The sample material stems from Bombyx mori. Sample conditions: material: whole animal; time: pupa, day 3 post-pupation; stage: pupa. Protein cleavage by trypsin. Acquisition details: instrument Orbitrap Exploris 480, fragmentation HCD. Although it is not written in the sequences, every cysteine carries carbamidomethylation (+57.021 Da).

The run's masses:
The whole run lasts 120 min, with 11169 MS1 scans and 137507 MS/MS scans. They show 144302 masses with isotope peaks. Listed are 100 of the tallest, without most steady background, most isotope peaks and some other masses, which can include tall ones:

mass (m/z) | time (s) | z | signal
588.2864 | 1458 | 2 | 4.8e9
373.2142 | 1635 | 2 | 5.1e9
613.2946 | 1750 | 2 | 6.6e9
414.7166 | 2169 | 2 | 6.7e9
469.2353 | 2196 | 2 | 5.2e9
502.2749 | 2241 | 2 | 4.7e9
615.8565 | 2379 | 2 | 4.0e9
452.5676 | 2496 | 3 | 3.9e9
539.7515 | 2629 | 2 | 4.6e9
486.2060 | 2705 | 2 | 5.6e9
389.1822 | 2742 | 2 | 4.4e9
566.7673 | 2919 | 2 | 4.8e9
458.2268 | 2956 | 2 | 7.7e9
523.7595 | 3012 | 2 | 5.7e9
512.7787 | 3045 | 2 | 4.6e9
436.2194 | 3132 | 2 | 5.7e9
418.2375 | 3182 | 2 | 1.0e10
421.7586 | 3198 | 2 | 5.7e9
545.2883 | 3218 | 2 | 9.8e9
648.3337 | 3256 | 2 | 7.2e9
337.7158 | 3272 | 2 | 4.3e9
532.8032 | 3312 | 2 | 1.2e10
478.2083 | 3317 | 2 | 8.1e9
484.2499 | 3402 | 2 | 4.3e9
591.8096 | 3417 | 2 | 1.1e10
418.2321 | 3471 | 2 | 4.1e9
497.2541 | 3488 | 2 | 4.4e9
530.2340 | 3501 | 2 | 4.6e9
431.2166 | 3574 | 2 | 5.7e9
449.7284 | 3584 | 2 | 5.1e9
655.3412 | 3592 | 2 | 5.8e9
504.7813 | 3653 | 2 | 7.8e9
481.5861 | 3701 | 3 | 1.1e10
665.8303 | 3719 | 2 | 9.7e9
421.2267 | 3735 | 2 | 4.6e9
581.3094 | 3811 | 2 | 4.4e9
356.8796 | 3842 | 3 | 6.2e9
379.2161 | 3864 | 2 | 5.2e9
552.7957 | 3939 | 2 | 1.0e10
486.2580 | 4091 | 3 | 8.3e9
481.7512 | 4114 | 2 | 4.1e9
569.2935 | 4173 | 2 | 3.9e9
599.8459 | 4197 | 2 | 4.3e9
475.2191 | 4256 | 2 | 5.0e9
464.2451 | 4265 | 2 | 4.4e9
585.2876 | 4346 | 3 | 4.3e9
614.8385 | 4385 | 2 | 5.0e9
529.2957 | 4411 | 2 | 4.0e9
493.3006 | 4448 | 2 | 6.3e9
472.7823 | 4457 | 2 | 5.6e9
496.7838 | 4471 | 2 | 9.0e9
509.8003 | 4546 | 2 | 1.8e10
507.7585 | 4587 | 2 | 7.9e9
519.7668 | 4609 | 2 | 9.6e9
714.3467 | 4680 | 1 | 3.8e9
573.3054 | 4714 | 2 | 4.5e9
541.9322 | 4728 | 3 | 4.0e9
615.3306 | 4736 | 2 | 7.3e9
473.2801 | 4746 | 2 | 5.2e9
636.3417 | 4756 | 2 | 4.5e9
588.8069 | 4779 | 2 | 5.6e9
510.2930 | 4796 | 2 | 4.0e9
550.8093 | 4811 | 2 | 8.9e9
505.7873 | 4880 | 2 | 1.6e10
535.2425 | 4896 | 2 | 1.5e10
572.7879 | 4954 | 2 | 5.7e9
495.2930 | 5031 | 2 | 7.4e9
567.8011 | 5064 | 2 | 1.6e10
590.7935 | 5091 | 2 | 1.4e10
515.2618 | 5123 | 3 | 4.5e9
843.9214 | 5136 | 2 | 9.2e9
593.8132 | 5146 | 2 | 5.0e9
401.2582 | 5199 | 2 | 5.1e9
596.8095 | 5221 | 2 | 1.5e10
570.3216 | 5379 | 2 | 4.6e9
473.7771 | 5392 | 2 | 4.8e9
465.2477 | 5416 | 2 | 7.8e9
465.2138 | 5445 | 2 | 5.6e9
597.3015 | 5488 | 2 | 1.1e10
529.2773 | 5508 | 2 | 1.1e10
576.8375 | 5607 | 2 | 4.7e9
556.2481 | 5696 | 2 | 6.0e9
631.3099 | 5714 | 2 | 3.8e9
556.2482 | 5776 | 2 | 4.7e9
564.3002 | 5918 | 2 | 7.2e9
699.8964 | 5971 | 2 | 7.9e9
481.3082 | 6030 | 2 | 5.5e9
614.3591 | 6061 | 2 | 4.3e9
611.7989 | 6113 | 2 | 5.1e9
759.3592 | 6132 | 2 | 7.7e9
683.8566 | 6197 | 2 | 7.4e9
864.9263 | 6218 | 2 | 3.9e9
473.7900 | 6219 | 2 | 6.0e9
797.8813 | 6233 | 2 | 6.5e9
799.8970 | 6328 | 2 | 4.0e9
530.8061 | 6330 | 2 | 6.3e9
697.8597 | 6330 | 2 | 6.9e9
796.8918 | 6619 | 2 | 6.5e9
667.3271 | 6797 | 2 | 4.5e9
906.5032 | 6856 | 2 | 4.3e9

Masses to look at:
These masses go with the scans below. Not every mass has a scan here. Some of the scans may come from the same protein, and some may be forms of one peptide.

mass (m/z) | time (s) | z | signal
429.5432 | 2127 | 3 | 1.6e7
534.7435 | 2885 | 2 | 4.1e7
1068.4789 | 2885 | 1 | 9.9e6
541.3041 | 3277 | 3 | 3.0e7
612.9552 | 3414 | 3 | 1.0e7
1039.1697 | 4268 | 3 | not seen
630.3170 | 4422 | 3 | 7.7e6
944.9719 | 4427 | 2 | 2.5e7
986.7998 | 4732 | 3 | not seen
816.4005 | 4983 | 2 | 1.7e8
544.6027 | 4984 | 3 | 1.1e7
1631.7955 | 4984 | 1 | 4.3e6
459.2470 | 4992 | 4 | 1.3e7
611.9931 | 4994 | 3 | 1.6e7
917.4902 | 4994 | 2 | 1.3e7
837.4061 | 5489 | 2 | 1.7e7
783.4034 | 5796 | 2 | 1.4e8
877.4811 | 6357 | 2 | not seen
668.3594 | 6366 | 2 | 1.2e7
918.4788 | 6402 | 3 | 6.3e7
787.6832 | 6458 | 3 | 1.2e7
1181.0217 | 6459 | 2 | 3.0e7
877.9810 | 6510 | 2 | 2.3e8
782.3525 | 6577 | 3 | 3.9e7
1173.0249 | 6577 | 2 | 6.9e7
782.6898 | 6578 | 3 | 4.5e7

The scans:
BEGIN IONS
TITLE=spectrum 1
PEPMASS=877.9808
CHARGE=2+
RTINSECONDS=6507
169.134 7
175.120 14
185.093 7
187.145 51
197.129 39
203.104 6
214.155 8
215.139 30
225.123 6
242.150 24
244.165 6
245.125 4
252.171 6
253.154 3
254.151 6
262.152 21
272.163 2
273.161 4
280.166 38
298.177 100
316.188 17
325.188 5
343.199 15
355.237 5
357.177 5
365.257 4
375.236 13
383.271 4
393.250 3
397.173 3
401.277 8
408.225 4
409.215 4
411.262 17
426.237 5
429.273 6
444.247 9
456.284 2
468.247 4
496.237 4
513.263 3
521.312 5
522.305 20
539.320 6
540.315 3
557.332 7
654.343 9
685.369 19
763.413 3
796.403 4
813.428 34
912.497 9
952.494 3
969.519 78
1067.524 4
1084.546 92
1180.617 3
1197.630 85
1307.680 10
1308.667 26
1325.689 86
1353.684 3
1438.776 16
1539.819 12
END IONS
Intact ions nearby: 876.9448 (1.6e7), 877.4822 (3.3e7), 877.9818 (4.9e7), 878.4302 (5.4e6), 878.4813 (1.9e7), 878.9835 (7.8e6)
Peak labels: 175.120 [y1], 185.093 [int. TT-H2O], 187.145 [a2], 197.129 [b2-H2O], 203.104 [int. TT], 214.155 [int. IQ-CO], 215.139 [b2], 242.150 [int. IQ], 245.125 [y2-NH3], 262.152 [y2], 298.177 [b3-H2O], 316.188 [b3], 325.188 [int. TIQ-H2O], 343.199 [int. TIQ], 355.237 [int. IQL], 357.177 [int. QLD], 375.236 [y3], 401.277 [a4], 411.262 [b4-H2O], 429.273 [b4], 444.247 [int. TTIQ], 456.284 [int. TIQL], 522.305 [y4], 539.320 [b5-H2O], 557.332 [b5], 654.343 [y11-H2O++], 685.369 [y5], 796.403 [y6-NH3], 813.428 [y6], 912.497 [y7], 952.494 [y8-NH3], 969.519 [y8], 1067.524 [y9-NH3], 1084.546 [y9], 1197.630 [y10], 1307.680 [y11-H2O], 1308.667 [y11-NH3], 1325.689 [y11], 1438.776 [y12], 1539.819 [y13]
Leading candidate: ITTIQLDGVQYFISR as its M+1 isotope
P(correct): 99%
Source protein: C-type lectin domain-containing protein (A0A8R2LV47)

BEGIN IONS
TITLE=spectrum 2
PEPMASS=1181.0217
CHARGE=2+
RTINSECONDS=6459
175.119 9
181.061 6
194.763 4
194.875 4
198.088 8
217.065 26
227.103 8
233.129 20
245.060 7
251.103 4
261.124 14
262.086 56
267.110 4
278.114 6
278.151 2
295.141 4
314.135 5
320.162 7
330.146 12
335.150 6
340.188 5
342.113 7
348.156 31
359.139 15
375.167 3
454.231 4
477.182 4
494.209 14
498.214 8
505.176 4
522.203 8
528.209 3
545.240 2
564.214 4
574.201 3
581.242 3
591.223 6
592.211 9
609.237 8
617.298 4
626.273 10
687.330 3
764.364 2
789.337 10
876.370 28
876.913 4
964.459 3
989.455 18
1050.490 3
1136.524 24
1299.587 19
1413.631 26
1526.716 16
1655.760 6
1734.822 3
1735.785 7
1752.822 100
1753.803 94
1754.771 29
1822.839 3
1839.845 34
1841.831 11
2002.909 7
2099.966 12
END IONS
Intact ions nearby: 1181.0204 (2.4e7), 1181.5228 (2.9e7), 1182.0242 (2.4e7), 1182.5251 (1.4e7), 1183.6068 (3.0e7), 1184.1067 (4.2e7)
Peak labels: 175.119 [y1], 198.088 [b2-CH4SO], 227.103 [int. PE], 233.129 [int. PY-CO], 245.060 [b2-NH3], 251.103 [int. YS], 261.124 [int. PY], 262.086 [b2], 278.114 [int. NY], 295.141 [b3-CH4SO], 314.135 [int. SPE], 330.146 [int. PYS-H2O], 335.150 [y2], 340.188 [int. PEL], 342.113 [b3-NH3], 348.156 [int. PYS], 359.139 [b3], 375.167 [int. NPY], 454.231 [int. PELN], 494.209 [a4], 498.214 [y3], 505.176 [b4-NH3], 522.203 [b4], 545.240 [b5-CH4SO], 581.242 [a5], 591.223 [b5-H2O], 592.211 [b5-NH3], 609.237 [b5], 617.298 [int. PELNY], 626.273 [y4], 764.364 [int. PELNYF], 789.337 [y5], 876.370 [y6], 876.913 [y13++], 989.455 [y7], 1050.490 [y16++], 1136.524 [y8], 1299.587 [y9], 1413.631 [y10], 1526.716 [y11], 1655.760 [y12], 1735.785 [b14], 1752.822 [y13], 1839.845 [y14], 2002.909 [y15], 2099.966 [y16]
Leading candidate: M[Oxidation]NPYSPELNYFLSYQYCR
P(correct): 99%
Source protein: C-type lectin domain-containing protein (A0A8R2LV47)

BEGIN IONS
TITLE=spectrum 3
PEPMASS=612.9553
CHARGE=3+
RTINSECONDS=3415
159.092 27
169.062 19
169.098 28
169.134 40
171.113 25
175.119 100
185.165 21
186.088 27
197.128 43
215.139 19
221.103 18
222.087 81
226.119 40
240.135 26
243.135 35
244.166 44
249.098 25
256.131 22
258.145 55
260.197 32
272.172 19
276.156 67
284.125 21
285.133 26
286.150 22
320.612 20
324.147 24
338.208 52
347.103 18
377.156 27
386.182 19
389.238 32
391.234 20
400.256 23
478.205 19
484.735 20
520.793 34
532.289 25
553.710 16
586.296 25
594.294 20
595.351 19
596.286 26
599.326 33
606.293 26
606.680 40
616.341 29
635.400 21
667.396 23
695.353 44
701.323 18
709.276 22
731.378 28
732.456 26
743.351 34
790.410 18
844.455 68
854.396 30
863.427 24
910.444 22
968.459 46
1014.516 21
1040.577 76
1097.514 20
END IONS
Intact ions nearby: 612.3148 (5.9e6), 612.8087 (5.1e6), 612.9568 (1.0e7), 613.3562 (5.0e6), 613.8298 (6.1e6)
Peak labels: 159.092 [Imm-W], 169.098 [b2], 260.197 [y2], 389.238 [y3], 484.735 [y8++], 606.293 [y5], 743.351 [y6], 854.396 [y7-NH3], 968.459 [y8], 1097.514 [y9]
Leading candidate: APTFHWEPQHCGEIK
P(correct): 90%
Source protein: C-type lectin domain-containing protein (A0A8R2LV47)

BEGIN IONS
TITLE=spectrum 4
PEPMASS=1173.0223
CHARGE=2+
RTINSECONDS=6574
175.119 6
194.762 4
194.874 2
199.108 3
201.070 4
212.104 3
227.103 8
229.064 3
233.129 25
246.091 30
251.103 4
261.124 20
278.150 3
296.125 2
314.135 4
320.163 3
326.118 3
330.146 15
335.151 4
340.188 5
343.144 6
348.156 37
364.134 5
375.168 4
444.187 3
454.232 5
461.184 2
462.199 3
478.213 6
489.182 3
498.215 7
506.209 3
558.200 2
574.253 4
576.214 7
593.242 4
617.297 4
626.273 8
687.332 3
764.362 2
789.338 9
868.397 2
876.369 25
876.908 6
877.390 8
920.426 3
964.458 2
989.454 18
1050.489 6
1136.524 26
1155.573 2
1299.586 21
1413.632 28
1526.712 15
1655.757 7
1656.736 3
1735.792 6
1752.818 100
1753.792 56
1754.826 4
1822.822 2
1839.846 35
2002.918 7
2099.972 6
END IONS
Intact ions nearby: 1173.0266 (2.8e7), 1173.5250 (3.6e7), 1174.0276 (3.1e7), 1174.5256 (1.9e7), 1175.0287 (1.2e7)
Compared with scan 2, the neutral mass is about 16.00 Da lighter. The peaks in common include scan 2's y11, y12, y13, y13++, y14, y15, y16 and y16++. Moved by the same mass: scan 2's b2 to 246.091, b3 to 343.144, b4 to 506.209, b5 to 593.242.
Peak labels: 175.119 [y1], 199.108 [int. PE-CO], 212.104 [int. NP], 227.103 [int. PE], 229.064 [b2-NH3], 233.129 [int. PY-CO], 246.091 [b2], 251.103 [int. YS], 261.124 [int. PY], 296.125 [int. SPE-H2O], 314.135 [int. SPE], 326.118 [b3-NH3], 330.146 [int. PYS-H2O], 335.151 [y2], 340.188 [int. PEL], 343.144 [b3], 348.156 [int. PYS], 375.168 [int. NPY], 454.232 [int. PELN], 462.199 [int. NPYS], 478.213 [a4], 489.182 [b4-NH3], 498.215 [y3], 506.209 [b4], 574.253 [int. PYSPE], 576.214 [b5-NH3], 593.242 [b5], 617.297 [int. PELNY], 626.273 [y4], 687.332 [int. PYSPEL], 764.362 [int. PELNYF], 789.338 [y5], 868.397 [y13-NH3++], 876.369 [y6], 876.908 [y13++], 920.426 [y14++], 989.454 [y7], 1050.489 [y16++], 1136.524 [y8], 1299.586 [y9], 1413.632 [y10], 1526.712 [y11], 1655.757 [y12], 1735.792 [y13-NH3], 1752.818 [y13], 1822.822 [y14-NH3], 1839.846 [y14], 2002.918 [y15], 2099.972 [y16]
Leading candidate: MNPYSPELNYFLSYQYCR
P(correct): 99%
Source protein: C-type lectin domain-containing protein (A0A8R2LV47)

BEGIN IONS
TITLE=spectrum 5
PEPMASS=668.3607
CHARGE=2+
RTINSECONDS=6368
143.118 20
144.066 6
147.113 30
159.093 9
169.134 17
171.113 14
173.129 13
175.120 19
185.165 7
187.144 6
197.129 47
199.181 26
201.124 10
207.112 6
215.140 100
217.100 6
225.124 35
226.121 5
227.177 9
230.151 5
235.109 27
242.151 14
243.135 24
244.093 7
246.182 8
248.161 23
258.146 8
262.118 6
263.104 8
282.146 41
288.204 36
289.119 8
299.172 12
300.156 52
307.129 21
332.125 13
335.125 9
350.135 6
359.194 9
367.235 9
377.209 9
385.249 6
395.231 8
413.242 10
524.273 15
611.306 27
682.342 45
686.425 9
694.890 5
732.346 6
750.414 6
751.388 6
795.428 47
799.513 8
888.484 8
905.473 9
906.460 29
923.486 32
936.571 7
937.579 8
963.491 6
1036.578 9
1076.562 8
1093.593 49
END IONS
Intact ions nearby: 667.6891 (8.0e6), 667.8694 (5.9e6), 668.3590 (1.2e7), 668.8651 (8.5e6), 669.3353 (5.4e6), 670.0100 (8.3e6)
Peak labels: 143.118 [int. LG-CO], 147.113 [y1], 171.113 [int. LG], 207.112 [int. SF-CO], 215.140 [a2], 225.124 [b2-H2O], 230.151 [y2-H2O], 235.109 [int. SF], 242.151 [int. LQ], 243.135 [b2], 248.161 [y2], 282.146 [b3-H2O], 299.172 [int. GLQ], 300.156 [b3], 359.194 [y3-H2O], 377.209 [y3], 385.249 [a4], 395.231 [b4-H2O], 413.242 [b4], 524.273 [y4], 611.306 [y5], 682.342 [y6], 795.428 [y7], 905.473 [y8-H2O], 906.460 [y8-NH3], 923.486 [y8], 1036.578 [y9], 1076.562 [y10-NH3], 1093.593 [y10]
Leading candidate: [Acetyl]-SLGLQLASFETK
P(correct): 70%
Source protein: C-type lectin domain-containing protein (A0A8R2LV47), if the peptide is right

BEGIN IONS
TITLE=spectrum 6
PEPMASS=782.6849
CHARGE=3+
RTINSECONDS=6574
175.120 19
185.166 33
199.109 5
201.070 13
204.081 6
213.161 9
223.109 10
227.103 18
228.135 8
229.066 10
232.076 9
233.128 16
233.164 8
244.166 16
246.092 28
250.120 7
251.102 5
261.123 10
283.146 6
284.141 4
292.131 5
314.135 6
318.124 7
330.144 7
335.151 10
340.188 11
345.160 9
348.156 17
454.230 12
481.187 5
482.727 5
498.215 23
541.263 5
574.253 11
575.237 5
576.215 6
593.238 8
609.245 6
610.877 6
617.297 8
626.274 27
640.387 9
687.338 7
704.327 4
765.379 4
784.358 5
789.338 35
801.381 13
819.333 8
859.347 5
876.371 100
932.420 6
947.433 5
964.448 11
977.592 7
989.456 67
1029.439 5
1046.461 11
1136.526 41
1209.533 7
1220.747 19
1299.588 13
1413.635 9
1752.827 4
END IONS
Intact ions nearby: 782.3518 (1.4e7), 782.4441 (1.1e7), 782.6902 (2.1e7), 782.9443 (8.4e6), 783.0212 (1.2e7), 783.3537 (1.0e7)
Peak labels: 175.120 [y1], 199.109 [int. PE-CO], 223.109 [int. YS-CO], 227.103 [int. PE], 228.135 [int. LN], 229.066 [b2-NH3], 233.128 [int. PY-CO], 246.092 [b2], 251.102 [int. YS], 261.123 [int. PY], 292.131 [int. YQ], 314.135 [int. SPE], 318.124 [y2-NH3], 330.144 [int. PYS-H2O], 335.151 [y2], 340.188 [int. PEL], 348.156 [int. PYS], 454.230 [int. PELN], 481.187 [y3-NH3], 498.215 [y3], 574.253 [int. PYSPE], 576.215 [b5-NH3], 593.238 [b5], 609.245 [y4-NH3], 617.297 [int. PELNY], 626.274 [y4], 687.338 [int. PYSPEL], 789.338 [y5], 819.333 [b7], 859.347 [y6-NH3], 876.371 [y6], 932.420 [b8], 989.456 [y7], 1029.439 [b9-NH3], 1046.461 [b9], 1136.526 [y8], 1209.533 [b10], 1299.588 [y9], 1413.635 [y10], 1752.827 [y13]
Leading candidate: MNPYSPELNYFLSYQYCR as its M+1 isotope
P(correct): 99%
Source protein: C-type lectin domain-containing protein (A0A8R2LV47)

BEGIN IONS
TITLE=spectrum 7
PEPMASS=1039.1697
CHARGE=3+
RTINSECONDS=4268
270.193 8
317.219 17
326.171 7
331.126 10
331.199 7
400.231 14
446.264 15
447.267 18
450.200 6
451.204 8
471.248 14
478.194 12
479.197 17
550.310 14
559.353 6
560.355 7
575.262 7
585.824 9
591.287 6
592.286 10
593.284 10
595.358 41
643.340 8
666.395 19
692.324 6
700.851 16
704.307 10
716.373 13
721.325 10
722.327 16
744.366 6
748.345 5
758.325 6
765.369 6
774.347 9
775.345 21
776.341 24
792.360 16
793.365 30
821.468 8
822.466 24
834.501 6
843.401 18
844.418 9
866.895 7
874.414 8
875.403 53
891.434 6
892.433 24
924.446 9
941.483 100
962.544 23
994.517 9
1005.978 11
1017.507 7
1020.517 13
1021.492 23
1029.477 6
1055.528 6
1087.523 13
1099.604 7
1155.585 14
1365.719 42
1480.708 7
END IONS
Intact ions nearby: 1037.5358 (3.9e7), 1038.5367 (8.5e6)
Peak labels: 270.193 [b2], 326.171 [int. PID], 400.231 [y3], 471.248 [y9++], 550.310 [b10++], 585.824 [b11++], 595.358 [b5], 643.340 [b12++], 666.395 [b6], 700.851 [b13++], 716.373 [y7], 744.366 [b14++], 866.895 [b16-NH3++], 875.403 [b16++], 924.446 [y9-NH3], 941.483 [y9], 962.544 [b9], 1017.507 [precursor-CH4SO+++], 1029.477 [b19-NH3++], 1087.523 [b20++], 1099.604 [b10], 1155.585 [y11], 1365.719 [y13]
Leading candidate: RLPIDAPAQHADDSM[Oxidation]DPLDVPQGSTAPQR as its M+1 isotope
P(correct): 99%
Source protein: C-type lectin domain-containing protein (A0A8R2LV47)

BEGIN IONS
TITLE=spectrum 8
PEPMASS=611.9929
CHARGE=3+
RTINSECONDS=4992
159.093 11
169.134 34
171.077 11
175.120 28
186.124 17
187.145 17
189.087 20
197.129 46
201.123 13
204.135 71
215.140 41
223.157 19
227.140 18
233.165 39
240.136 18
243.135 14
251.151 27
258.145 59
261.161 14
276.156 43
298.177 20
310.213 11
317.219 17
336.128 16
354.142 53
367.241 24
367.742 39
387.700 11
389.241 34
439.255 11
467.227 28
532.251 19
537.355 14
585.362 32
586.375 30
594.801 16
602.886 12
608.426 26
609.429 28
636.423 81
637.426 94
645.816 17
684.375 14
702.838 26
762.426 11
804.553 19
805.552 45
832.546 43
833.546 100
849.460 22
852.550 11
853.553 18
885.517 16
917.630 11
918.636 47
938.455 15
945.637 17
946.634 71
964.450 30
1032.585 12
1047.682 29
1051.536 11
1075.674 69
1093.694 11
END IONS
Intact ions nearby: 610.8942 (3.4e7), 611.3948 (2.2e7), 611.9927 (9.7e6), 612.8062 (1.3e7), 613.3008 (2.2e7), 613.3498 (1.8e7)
Peak labels: 186.124 [y2-H2O], 189.087 [a2], 204.135 [y2], 317.219 [y3], 336.128 [b3-H2O], 354.142 [b3], 467.227 [b4], 532.251 [b9++], 645.816 [b11++], 684.375 [y12++], 702.838 [b12++], 885.517 [y8], 1032.585 [y9]
Leading candidate: SEHLPTHFNLNNLIGK
P(correct): 99%
Source protein: C-type lectin domain-containing protein (A0A8R2LV47)

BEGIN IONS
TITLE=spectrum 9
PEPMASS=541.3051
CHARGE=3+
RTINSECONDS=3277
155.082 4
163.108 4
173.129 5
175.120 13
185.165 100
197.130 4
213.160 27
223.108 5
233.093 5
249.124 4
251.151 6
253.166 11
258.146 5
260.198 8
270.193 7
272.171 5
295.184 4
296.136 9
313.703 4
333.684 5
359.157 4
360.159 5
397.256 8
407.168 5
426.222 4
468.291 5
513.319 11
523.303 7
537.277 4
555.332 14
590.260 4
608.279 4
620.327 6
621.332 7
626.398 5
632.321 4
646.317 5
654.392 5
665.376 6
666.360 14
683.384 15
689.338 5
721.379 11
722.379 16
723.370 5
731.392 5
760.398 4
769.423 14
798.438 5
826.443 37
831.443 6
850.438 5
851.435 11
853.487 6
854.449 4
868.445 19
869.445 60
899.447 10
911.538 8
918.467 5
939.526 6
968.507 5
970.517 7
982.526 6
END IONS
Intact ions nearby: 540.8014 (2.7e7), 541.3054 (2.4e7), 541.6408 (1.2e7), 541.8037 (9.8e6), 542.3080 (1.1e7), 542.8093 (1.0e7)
Peak labels: 175.120 [b3-H2O++], 253.166 [b2-NH3], 260.198 [y2], 270.193 [b2], 296.136 [int. SAH], 333.684 [y6-NH3++], 397.256 [y3], 468.291 [y4], 523.303 [b5-H2O], 555.332 [y5], 626.398 [a6], 654.392 [b6], 665.376 [y6-H2O], 666.360 [y6-NH3], 683.384 [y6], 769.423 [b7], 826.443 [b8], 853.487 [y8], 911.538 [a9], 939.526 [b9], 968.507 [y9]
Leading candidate: LRPSSLDGLQSAHLK
P(correct): 99%
Source protein: C-type lectin domain-containing protein (A0A8R2LV47)

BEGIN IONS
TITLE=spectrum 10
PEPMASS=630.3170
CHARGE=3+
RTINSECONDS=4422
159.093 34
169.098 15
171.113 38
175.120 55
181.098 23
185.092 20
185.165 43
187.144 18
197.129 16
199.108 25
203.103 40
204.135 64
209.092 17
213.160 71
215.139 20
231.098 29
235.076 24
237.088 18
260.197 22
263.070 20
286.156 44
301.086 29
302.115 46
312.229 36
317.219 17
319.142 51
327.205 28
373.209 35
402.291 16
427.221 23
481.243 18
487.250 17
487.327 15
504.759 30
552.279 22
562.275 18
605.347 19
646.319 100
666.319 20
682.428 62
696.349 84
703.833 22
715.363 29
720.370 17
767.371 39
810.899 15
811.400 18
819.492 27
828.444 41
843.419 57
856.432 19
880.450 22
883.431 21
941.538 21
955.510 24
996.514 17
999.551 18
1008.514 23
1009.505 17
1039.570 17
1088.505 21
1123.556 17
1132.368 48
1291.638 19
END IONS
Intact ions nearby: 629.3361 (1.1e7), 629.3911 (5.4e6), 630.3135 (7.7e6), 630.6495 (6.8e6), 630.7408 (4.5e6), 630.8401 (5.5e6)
Peak labels: 481.243 [y4], 552.279 [y5], 666.319 [y6], 696.349 [b13-NH3++], 767.371 [y7], 880.450 [y8]
Leading candidate: EKADSITTYLTNAGYNK
P(correct): 90%
Source protein: C-type lectin domain-containing protein (A0A8R2LV47)

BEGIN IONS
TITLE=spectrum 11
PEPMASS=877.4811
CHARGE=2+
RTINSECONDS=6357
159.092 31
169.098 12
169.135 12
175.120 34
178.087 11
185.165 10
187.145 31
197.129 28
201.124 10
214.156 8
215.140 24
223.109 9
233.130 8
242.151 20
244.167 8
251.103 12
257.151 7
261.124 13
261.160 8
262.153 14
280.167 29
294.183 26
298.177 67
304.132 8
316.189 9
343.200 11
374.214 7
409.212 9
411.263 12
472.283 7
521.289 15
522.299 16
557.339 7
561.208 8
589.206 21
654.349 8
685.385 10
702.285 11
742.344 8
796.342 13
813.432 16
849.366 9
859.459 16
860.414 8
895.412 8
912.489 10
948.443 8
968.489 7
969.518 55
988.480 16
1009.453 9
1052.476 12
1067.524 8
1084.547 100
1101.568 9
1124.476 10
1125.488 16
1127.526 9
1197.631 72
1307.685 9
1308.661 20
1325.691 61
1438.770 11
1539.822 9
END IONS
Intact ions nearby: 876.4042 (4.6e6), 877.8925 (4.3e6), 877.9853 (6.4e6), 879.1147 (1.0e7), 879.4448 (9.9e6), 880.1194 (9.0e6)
Peak labels: 175.120 [y1], 187.145 [a2], 197.129 [b2-H2O], 201.124 [int. IS], 214.156 [int. IQ-CO], 215.140 [b2], 242.151 [int. IQ], 261.160 [int. FI], 262.153 [y2], 298.177 [b3-H2O], 316.189 [b3], 343.200 [int. TIQ], 411.263 [b4-H2O], 522.299 [y4], 557.339 [b5], 654.349 [y11-H2O++], 813.432 [y6], 912.489 [y7], 969.518 [y8], 1067.524 [y9-NH3], 1084.547 [y9], 1197.631 [y10], 1307.685 [y11-H2O], 1308.661 [y11-NH3], 1325.691 [y11], 1438.770 [y12], 1539.822 [y13]
Leading candidate: ITTIQLDGVQYFISR
P(correct): 99%
Source protein: C-type lectin domain-containing protein (A0A8R2LV47)

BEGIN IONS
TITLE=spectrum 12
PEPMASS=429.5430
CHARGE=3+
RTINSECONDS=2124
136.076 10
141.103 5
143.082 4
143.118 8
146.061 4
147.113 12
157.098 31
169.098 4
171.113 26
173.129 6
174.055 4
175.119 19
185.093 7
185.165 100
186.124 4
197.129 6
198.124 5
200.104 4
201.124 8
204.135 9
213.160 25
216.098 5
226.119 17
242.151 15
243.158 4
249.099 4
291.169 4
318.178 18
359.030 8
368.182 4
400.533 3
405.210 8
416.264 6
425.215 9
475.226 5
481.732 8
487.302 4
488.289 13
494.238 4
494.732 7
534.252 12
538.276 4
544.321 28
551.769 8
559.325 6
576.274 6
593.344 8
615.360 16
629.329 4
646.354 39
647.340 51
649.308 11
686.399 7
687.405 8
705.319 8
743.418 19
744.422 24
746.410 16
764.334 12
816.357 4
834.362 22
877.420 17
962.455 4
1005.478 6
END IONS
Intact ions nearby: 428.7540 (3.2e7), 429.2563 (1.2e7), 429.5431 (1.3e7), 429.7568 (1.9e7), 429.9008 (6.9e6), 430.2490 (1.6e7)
Peak labels: 136.076 [Imm-Y], 157.098 [a2], 175.119 [y1], 185.093 [b2], 368.182 [y9+++], 400.533 [y10+++], 425.215 [y3], 494.238 [y8-H2O++], 494.732 [y8-NH3++], 551.769 [y9++], 649.308 [y5], 764.334 [y6], 877.420 [y7], 1005.478 [y8]
Leading candidate: SPPQIDSHYSR
P(correct): 99%
Source protein: C-type lectin domain-containing protein (A0A8R2LV47)

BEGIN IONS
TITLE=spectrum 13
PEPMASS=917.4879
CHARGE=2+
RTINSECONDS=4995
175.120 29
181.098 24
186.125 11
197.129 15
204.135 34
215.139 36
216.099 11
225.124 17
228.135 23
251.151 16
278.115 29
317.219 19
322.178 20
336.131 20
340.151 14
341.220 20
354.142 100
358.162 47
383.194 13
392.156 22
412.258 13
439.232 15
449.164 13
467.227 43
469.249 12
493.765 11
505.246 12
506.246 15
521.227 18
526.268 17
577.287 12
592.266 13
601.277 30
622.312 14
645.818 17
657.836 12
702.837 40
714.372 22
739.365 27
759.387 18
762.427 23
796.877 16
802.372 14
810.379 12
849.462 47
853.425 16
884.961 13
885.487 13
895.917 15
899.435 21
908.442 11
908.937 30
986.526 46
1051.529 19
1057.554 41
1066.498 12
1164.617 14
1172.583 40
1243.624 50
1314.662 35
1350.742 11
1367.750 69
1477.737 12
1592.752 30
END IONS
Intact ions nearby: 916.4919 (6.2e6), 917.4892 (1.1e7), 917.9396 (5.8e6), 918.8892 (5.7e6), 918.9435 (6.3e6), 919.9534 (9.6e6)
The same neutral mass as scan 8, in a different charge state and at about the same time. Recurring here: that scan's b3, b4, b11++, b12++, y2 and y3.
Peak labels: 186.125 [y2-H2O], 204.135 [y2], 317.219 [y3], 336.131 [b3-H2O], 341.220 [int. NLI], 354.142 [b3], 439.232 [a4], 467.227 [b4], 645.818 [b11++], 702.837 [b12++], 759.387 [b13++], 1367.750 [y12]
Leading candidate: SEHLPTHFNLNNLIGK
P(correct): 90%
Source protein: C-type lectin domain-containing protein (A0A8R2LV47)

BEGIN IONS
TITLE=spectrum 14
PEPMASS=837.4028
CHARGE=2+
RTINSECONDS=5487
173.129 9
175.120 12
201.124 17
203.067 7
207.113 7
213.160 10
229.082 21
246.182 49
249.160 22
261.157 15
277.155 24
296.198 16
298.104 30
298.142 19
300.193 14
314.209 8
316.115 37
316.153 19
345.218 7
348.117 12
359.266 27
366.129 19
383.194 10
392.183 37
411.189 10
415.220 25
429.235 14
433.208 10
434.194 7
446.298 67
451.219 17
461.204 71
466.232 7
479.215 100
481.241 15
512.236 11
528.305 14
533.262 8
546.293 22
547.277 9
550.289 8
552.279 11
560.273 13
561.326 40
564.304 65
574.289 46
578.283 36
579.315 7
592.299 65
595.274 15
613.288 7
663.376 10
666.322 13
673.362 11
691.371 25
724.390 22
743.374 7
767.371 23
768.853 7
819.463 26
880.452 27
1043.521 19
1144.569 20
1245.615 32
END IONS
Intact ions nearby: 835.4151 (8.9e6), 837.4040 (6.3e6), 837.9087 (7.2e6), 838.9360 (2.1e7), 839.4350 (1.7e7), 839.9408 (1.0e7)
Relative to scan 10, the neutral mass is about 215.14 Da lighter. Shared peaks include that scan's y4, y5, y6, y7 and y8.
Peak labels: 229.082 [b2], 261.157 [y2], 298.104 [b3-H2O], 298.142 [int. DSI-H2O], 316.115 [b3], 316.153 [int. DSI], 411.189 [b4-H2O], 481.241 [y4], 512.236 [b5-H2O], 552.279 [y5], 613.288 [b6-H2O], 666.322 [y6], 767.371 [y7], 880.452 [y8], 1043.521 [y9], 1144.569 [y10], 1245.615 [y11]
Leading candidate: [Acetyl]-ADSITTYLTNAGYNK
P(correct): 85%
Source protein: C-type lectin domain-containing protein (A0A8R2LV47)

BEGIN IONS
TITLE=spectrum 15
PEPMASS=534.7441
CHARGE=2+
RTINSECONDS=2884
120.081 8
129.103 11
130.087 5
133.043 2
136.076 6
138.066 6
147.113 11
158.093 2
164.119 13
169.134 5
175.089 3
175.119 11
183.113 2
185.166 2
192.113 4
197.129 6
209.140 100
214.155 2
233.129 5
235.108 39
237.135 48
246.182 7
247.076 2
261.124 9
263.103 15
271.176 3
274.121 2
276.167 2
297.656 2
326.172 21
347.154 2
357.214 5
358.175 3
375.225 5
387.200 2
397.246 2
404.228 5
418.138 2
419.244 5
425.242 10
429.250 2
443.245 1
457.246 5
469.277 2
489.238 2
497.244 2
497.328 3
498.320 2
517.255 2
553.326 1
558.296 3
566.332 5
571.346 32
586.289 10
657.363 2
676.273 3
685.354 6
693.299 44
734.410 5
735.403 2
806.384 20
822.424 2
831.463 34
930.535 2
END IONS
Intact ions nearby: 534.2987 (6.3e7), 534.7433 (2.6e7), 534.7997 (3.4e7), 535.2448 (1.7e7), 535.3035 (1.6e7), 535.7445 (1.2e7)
Peak labels: 120.081 [Imm-F], 133.043 [Imm-C(cam)], 158.093 [y1-NH3], 175.119 [y1], 235.108 [a2], 263.103 [b2], 276.167 [y2], 347.154 [y5++], 358.175 [b3-H2O], 387.200 [y3-NH3], 404.228 [y3], 418.138 [int. CEQ], 676.273 [y5-NH3], 693.299 [y5], 806.384 [y6]
Leading candidate: DFICEQTR
P(correct): 85%
Source protein: C-type lectin domain-containing protein (A0A8R2LV47)
Likely co-fragmented peptide: HVPYPVEVK/2 at m/z 534.30, with 147.113 [y1], 237.135 [b2], 246.182 [y2], 375.225 [y3], 571.346 [y5], 734.410 [y6], 831.463 [y7], 930.535 [y8]

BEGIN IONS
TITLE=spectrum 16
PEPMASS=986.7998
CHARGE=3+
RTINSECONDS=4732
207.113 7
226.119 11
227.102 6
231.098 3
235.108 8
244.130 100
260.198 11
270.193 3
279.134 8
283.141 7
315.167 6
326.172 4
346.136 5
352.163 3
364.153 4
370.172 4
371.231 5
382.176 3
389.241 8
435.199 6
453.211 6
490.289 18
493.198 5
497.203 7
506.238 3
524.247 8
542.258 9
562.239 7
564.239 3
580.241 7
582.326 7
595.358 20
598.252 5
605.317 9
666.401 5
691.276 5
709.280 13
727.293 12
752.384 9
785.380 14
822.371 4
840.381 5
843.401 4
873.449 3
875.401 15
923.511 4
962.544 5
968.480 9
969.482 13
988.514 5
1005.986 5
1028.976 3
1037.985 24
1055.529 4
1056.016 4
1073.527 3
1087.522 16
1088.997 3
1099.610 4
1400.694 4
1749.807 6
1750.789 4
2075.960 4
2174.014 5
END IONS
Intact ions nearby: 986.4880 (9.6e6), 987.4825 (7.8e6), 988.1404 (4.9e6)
Peak labels: 226.119 [y2-H2O], 227.102 [y2-NH3], 244.130 [y2], 270.193 [b2], 283.141 [int. PQG], 315.167 [y3], 326.172 [int. PID], 370.172 [int. PQGS], 542.258 [y6-H2O], 595.358 [b5], 666.401 [b6], 785.380 [y8], 875.401 [b16++], 962.544 [b9], 1028.976 [b19-H2O++], 1037.985 [b19++], 1087.522 [b20++], 1099.610 [b10], 1400.694 [b13], 1749.807 [b16], 2174.014 [b20]
Leading candidate: RLPIDAPAQHADDSM[Oxidation]DPLDVPQGSTAPQ
P(correct): 90%
Source protein: C-type lectin domain-containing protein (A0A8R2LV47)

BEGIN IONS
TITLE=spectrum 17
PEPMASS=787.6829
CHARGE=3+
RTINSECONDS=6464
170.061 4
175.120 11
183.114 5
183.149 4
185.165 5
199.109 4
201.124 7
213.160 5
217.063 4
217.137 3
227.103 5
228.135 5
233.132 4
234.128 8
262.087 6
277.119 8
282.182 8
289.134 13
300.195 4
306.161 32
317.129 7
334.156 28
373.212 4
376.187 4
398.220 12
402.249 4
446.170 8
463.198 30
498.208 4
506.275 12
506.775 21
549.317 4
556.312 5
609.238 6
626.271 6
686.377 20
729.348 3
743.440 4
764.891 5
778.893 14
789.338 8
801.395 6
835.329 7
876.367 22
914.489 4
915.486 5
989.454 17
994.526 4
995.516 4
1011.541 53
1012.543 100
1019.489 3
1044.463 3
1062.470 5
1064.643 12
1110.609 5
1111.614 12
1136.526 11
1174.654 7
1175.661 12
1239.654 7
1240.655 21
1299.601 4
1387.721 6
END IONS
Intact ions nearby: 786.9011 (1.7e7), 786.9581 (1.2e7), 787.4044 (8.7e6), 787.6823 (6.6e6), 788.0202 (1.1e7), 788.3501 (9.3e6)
The same neutral mass as scan 2, at another charge and at about the same time. The peaks in common include that scan's y1, y3, y4, y5, y6, y7, y8 and y9.
Peak labels: 175.120 [y1], 262.087 [b2], 498.208 [y3], 609.238 [b5], 626.271 [y4], 789.338 [y5], 835.329 [b7], 876.367 [y6], 989.454 [y7], 1044.463 [b9-H2O], 1062.470 [b9], 1136.526 [y8], 1299.601 [y9]
Leading candidate: M[Oxidation]NPYSPELNYFLSYQYCR
P(correct): 99%
Source protein: C-type lectin domain-containing protein (A0A8R2LV47)
Likely co-fragmented peptide: WFEVPLDHFGLGR/2 at m/z 786.90, with 334.156 [b2], 402.249 [y4], 463.198 [b3], 549.317 [y5], 686.377 [y6], 914.489 [y8], 1011.541 [y9], 1110.609 [y10], 1239.654 [y11]

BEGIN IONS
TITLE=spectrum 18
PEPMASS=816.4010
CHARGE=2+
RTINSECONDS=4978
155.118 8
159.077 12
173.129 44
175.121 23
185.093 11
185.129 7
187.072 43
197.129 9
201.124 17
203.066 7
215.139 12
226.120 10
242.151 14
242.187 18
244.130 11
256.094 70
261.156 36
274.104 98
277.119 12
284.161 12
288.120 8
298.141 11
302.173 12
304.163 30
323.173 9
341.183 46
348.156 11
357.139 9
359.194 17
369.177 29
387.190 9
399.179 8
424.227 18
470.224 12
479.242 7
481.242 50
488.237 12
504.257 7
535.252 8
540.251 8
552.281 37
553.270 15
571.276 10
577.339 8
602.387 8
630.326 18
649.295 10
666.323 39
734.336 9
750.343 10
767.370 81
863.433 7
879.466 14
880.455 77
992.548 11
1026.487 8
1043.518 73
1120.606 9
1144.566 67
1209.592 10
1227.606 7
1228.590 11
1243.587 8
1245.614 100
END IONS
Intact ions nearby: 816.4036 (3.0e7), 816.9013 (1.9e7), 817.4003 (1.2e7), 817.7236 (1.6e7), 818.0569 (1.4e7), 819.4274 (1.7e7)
Relative to scan 14, this peptide measures about 42.00 Da lighter. Shared peaks include that scan's y4, y5, y6, y7, y8, y9, y10 and y11. Moved by the same mass: scan 14's b3 to 274.104.
Peak labels: 159.077 [a2], 173.129 [int. SI-CO], 187.072 [b2], 197.129 [int. IT-H2O], 201.124 [int. SI], 203.066 [int. DS], 215.139 [int. IT], 244.130 [y2-NH3], 256.094 [b3-H2O], 261.156 [y2], 274.104 [b3], 284.161 [int. SIT-H2O], 302.173 [int. SIT], 359.194 [a4], 369.177 [b4-H2O], 387.190 [b4], 470.224 [b5-H2O], 481.242 [y4], 488.237 [b5], 535.252 [y5-NH3], 552.281 [y5], 571.276 [b6-H2O], 649.295 [y6-NH3], 666.323 [y6], 734.336 [b7-H2O], 750.343 [y7-NH3], 767.370 [y7], 863.433 [y8-NH3], 880.455 [y8], 1026.487 [y9-NH3], 1043.518 [y9], 1144.566 [y10], 1227.606 [y11-H2O], 1228.590 [y11-NH3], 1245.614 [y11]
Leading candidate: ADSITTYLTNAGYNK
P(correct): 99%
Source protein: C-type lectin domain-containing protein (A0A8R2LV47)

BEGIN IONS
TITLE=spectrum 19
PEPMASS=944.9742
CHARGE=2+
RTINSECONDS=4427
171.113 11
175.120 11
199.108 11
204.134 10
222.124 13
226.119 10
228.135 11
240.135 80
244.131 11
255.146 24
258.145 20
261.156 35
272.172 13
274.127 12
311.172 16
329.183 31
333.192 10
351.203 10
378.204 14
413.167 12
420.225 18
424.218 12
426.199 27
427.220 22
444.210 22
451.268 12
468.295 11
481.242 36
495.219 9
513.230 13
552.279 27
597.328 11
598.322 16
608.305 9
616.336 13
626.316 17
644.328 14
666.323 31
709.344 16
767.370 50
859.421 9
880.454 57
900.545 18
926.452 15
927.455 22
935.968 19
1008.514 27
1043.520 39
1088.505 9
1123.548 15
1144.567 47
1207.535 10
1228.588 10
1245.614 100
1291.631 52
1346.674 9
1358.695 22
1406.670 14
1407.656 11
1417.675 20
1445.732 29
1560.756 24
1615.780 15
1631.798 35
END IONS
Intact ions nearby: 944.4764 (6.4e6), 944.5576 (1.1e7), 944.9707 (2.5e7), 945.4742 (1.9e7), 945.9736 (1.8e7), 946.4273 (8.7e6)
Same neutral mass as scan 10, in a different charge state and at about the same time. Shared peaks include that scan's y4, y5, y6, y7 and y8.
Peak labels: 240.135 [b2-H2O], 244.131 [y2-NH3], 258.145 [b2], 261.156 [y2], 311.172 [b3-H2O], 329.183 [b3], 378.204 [int. TYL], 424.218 [y3], 426.199 [b4-H2O], 444.210 [b4], 481.242 [y4], 513.230 [b5-H2O], 552.279 [y5], 616.336 [a6], 626.316 [b6-H2O], 644.328 [b6], 666.323 [y6], 767.370 [y7], 880.454 [y8], 935.968 [precursor-H2O++], 1043.520 [y9], 1144.567 [y10], 1228.588 [y11-NH3], 1245.614 [y11], 1358.695 [y12], 1445.732 [y13], 1560.756 [y14], 1631.798 [y15]
Leading candidate: EKADSITTYLTNAGYNK
P(correct): 99%
Source protein: C-type lectin domain-containing protein (A0A8R2LV47)

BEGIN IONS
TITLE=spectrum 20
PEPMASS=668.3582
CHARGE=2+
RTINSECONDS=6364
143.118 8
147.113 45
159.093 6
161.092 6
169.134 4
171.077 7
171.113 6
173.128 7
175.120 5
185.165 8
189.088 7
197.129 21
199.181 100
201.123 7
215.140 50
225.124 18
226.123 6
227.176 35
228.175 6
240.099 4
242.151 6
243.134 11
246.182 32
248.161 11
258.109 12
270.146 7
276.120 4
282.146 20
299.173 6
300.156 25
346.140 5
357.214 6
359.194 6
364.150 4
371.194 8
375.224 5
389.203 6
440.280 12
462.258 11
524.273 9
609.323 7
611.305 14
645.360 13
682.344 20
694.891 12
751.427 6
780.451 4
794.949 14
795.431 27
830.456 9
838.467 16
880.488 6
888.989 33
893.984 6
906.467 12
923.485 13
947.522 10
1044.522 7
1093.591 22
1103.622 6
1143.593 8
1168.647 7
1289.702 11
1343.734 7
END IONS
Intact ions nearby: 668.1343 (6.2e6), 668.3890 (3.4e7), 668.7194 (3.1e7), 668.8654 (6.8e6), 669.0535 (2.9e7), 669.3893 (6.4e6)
Peak labels: 147.113 [y1], 215.140 [a2], 225.124 [b2-H2O], 243.134 [b2], 248.161 [y2], 282.146 [b3-H2O], 299.173 [int. GLQ], 300.156 [b3], 346.140 [int. SFE-H2O], 359.194 [y3-H2O], 364.150 [int. SFE], 524.273 [y4], 611.305 [y5], 682.344 [y6], 795.431 [y7], 906.467 [y8-NH3], 923.485 [y8], 1093.591 [y10]
Leading candidate: [Acetyl]-SLGLQLASFETK
P(correct): 80%
Source protein: C-type lectin domain-containing protein (A0A8R2LV47), if the peptide is right

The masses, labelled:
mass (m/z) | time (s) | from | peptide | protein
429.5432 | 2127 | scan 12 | SPPQIDSHYSR | C-type lectin domain-containing protein (A0A8R2LV47)
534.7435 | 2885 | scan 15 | DFICEQTR | C-type lectin domain-containing protein (A0A8R2LV47)
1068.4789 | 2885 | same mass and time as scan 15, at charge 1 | DFICEQTR | C-type lectin domain-containing protein (A0A8R2LV47)
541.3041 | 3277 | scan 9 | LRPSSLDGLQSAHLK | C-type lectin domain-containing protein (A0A8R2LV47)
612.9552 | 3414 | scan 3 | APTFHWEPQHCGEIK | C-type lectin domain-containing protein (A0A8R2LV47)
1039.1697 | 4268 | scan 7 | RLPIDAPAQHADDSM[Oxidation]DPLDVPQGSTAPQR as its M+1 isotope | C-type lectin domain-containing protein (A0A8R2LV47)
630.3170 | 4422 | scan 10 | EKADSITTYLTNAGYNK | C-type lectin domain-containing protein (A0A8R2LV47)
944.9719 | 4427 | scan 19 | EKADSITTYLTNAGYNK | C-type lectin domain-containing protein (A0A8R2LV47)
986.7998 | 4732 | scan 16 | RLPIDAPAQHADDSM[Oxidation]DPLDVPQGSTAPQ | C-type lectin domain-containing protein (A0A8R2LV47)
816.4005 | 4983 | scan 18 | ADSITTYLTNAGYNK | C-type lectin domain-containing protein (A0A8R2LV47)
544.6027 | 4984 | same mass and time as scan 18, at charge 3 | ADSITTYLTNAGYNK | C-type lectin domain-containing protein (A0A8R2LV47)
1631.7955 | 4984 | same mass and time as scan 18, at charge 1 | ADSITTYLTNAGYNK | C-type lectin domain-containing protein (A0A8R2LV47)
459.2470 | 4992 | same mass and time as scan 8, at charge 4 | SEHLPTHFNLNNLIGK | C-type lectin domain-containing protein (A0A8R2LV47)
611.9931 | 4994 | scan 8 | SEHLPTHFNLNNLIGK | C-type lectin domain-containing protein (A0A8R2LV47)
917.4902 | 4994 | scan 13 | SEHLPTHFNLNNLIGK | C-type lectin domain-containing protein (A0A8R2LV47)
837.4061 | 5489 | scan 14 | [Acetyl]-ADSITTYLTNAGYNK | C-type lectin domain-containing protein (A0A8R2LV47)
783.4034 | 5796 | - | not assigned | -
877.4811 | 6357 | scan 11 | ITTIQLDGVQYFISR | C-type lectin domain-containing protein (A0A8R2LV47)
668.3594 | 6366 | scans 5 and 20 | [Acetyl]-SLGLQLASFETK (uncertain) | C-type lectin domain-containing protein (A0A8R2LV47), if the peptide is right
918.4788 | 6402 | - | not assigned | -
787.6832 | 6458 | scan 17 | M[Oxidation]NPYSPELNYFLSYQYCR | C-type lectin domain-containing protein (A0A8R2LV47)
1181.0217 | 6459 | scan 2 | M[Oxidation]NPYSPELNYFLSYQYCR | C-type lectin domain-containing protein (A0A8R2LV47)
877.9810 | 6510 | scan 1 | ITTIQLDGVQYFISR as its M+1 isotope | C-type lectin domain-containing protein (A0A8R2LV47)
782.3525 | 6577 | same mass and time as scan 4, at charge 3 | MNPYSPELNYFLSYQYCR | C-type lectin domain-containing protein (A0A8R2LV47)
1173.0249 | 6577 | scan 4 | MNPYSPELNYFLSYQYCR | C-type lectin domain-containing protein (A0A8R2LV47)
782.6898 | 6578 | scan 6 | MNPYSPELNYFLSYQYCR as its M+1 isotope | C-type lectin domain-containing protein (A0A8R2LV47)

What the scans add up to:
- Scans 1, 2, 3, 4, 6, 7, 8, 9, 10, 11, 12, 13, 14, 15, 16, 17, 18 and 19: 11 peptides of C-type lectin domain-containing protein (A0A8R2LV47). These scans cover residues 24-56, 69-85, 118-146, 169-191, 231-261 and 268-278 of its 352 residues. Scans 5 and 20 may belong here too.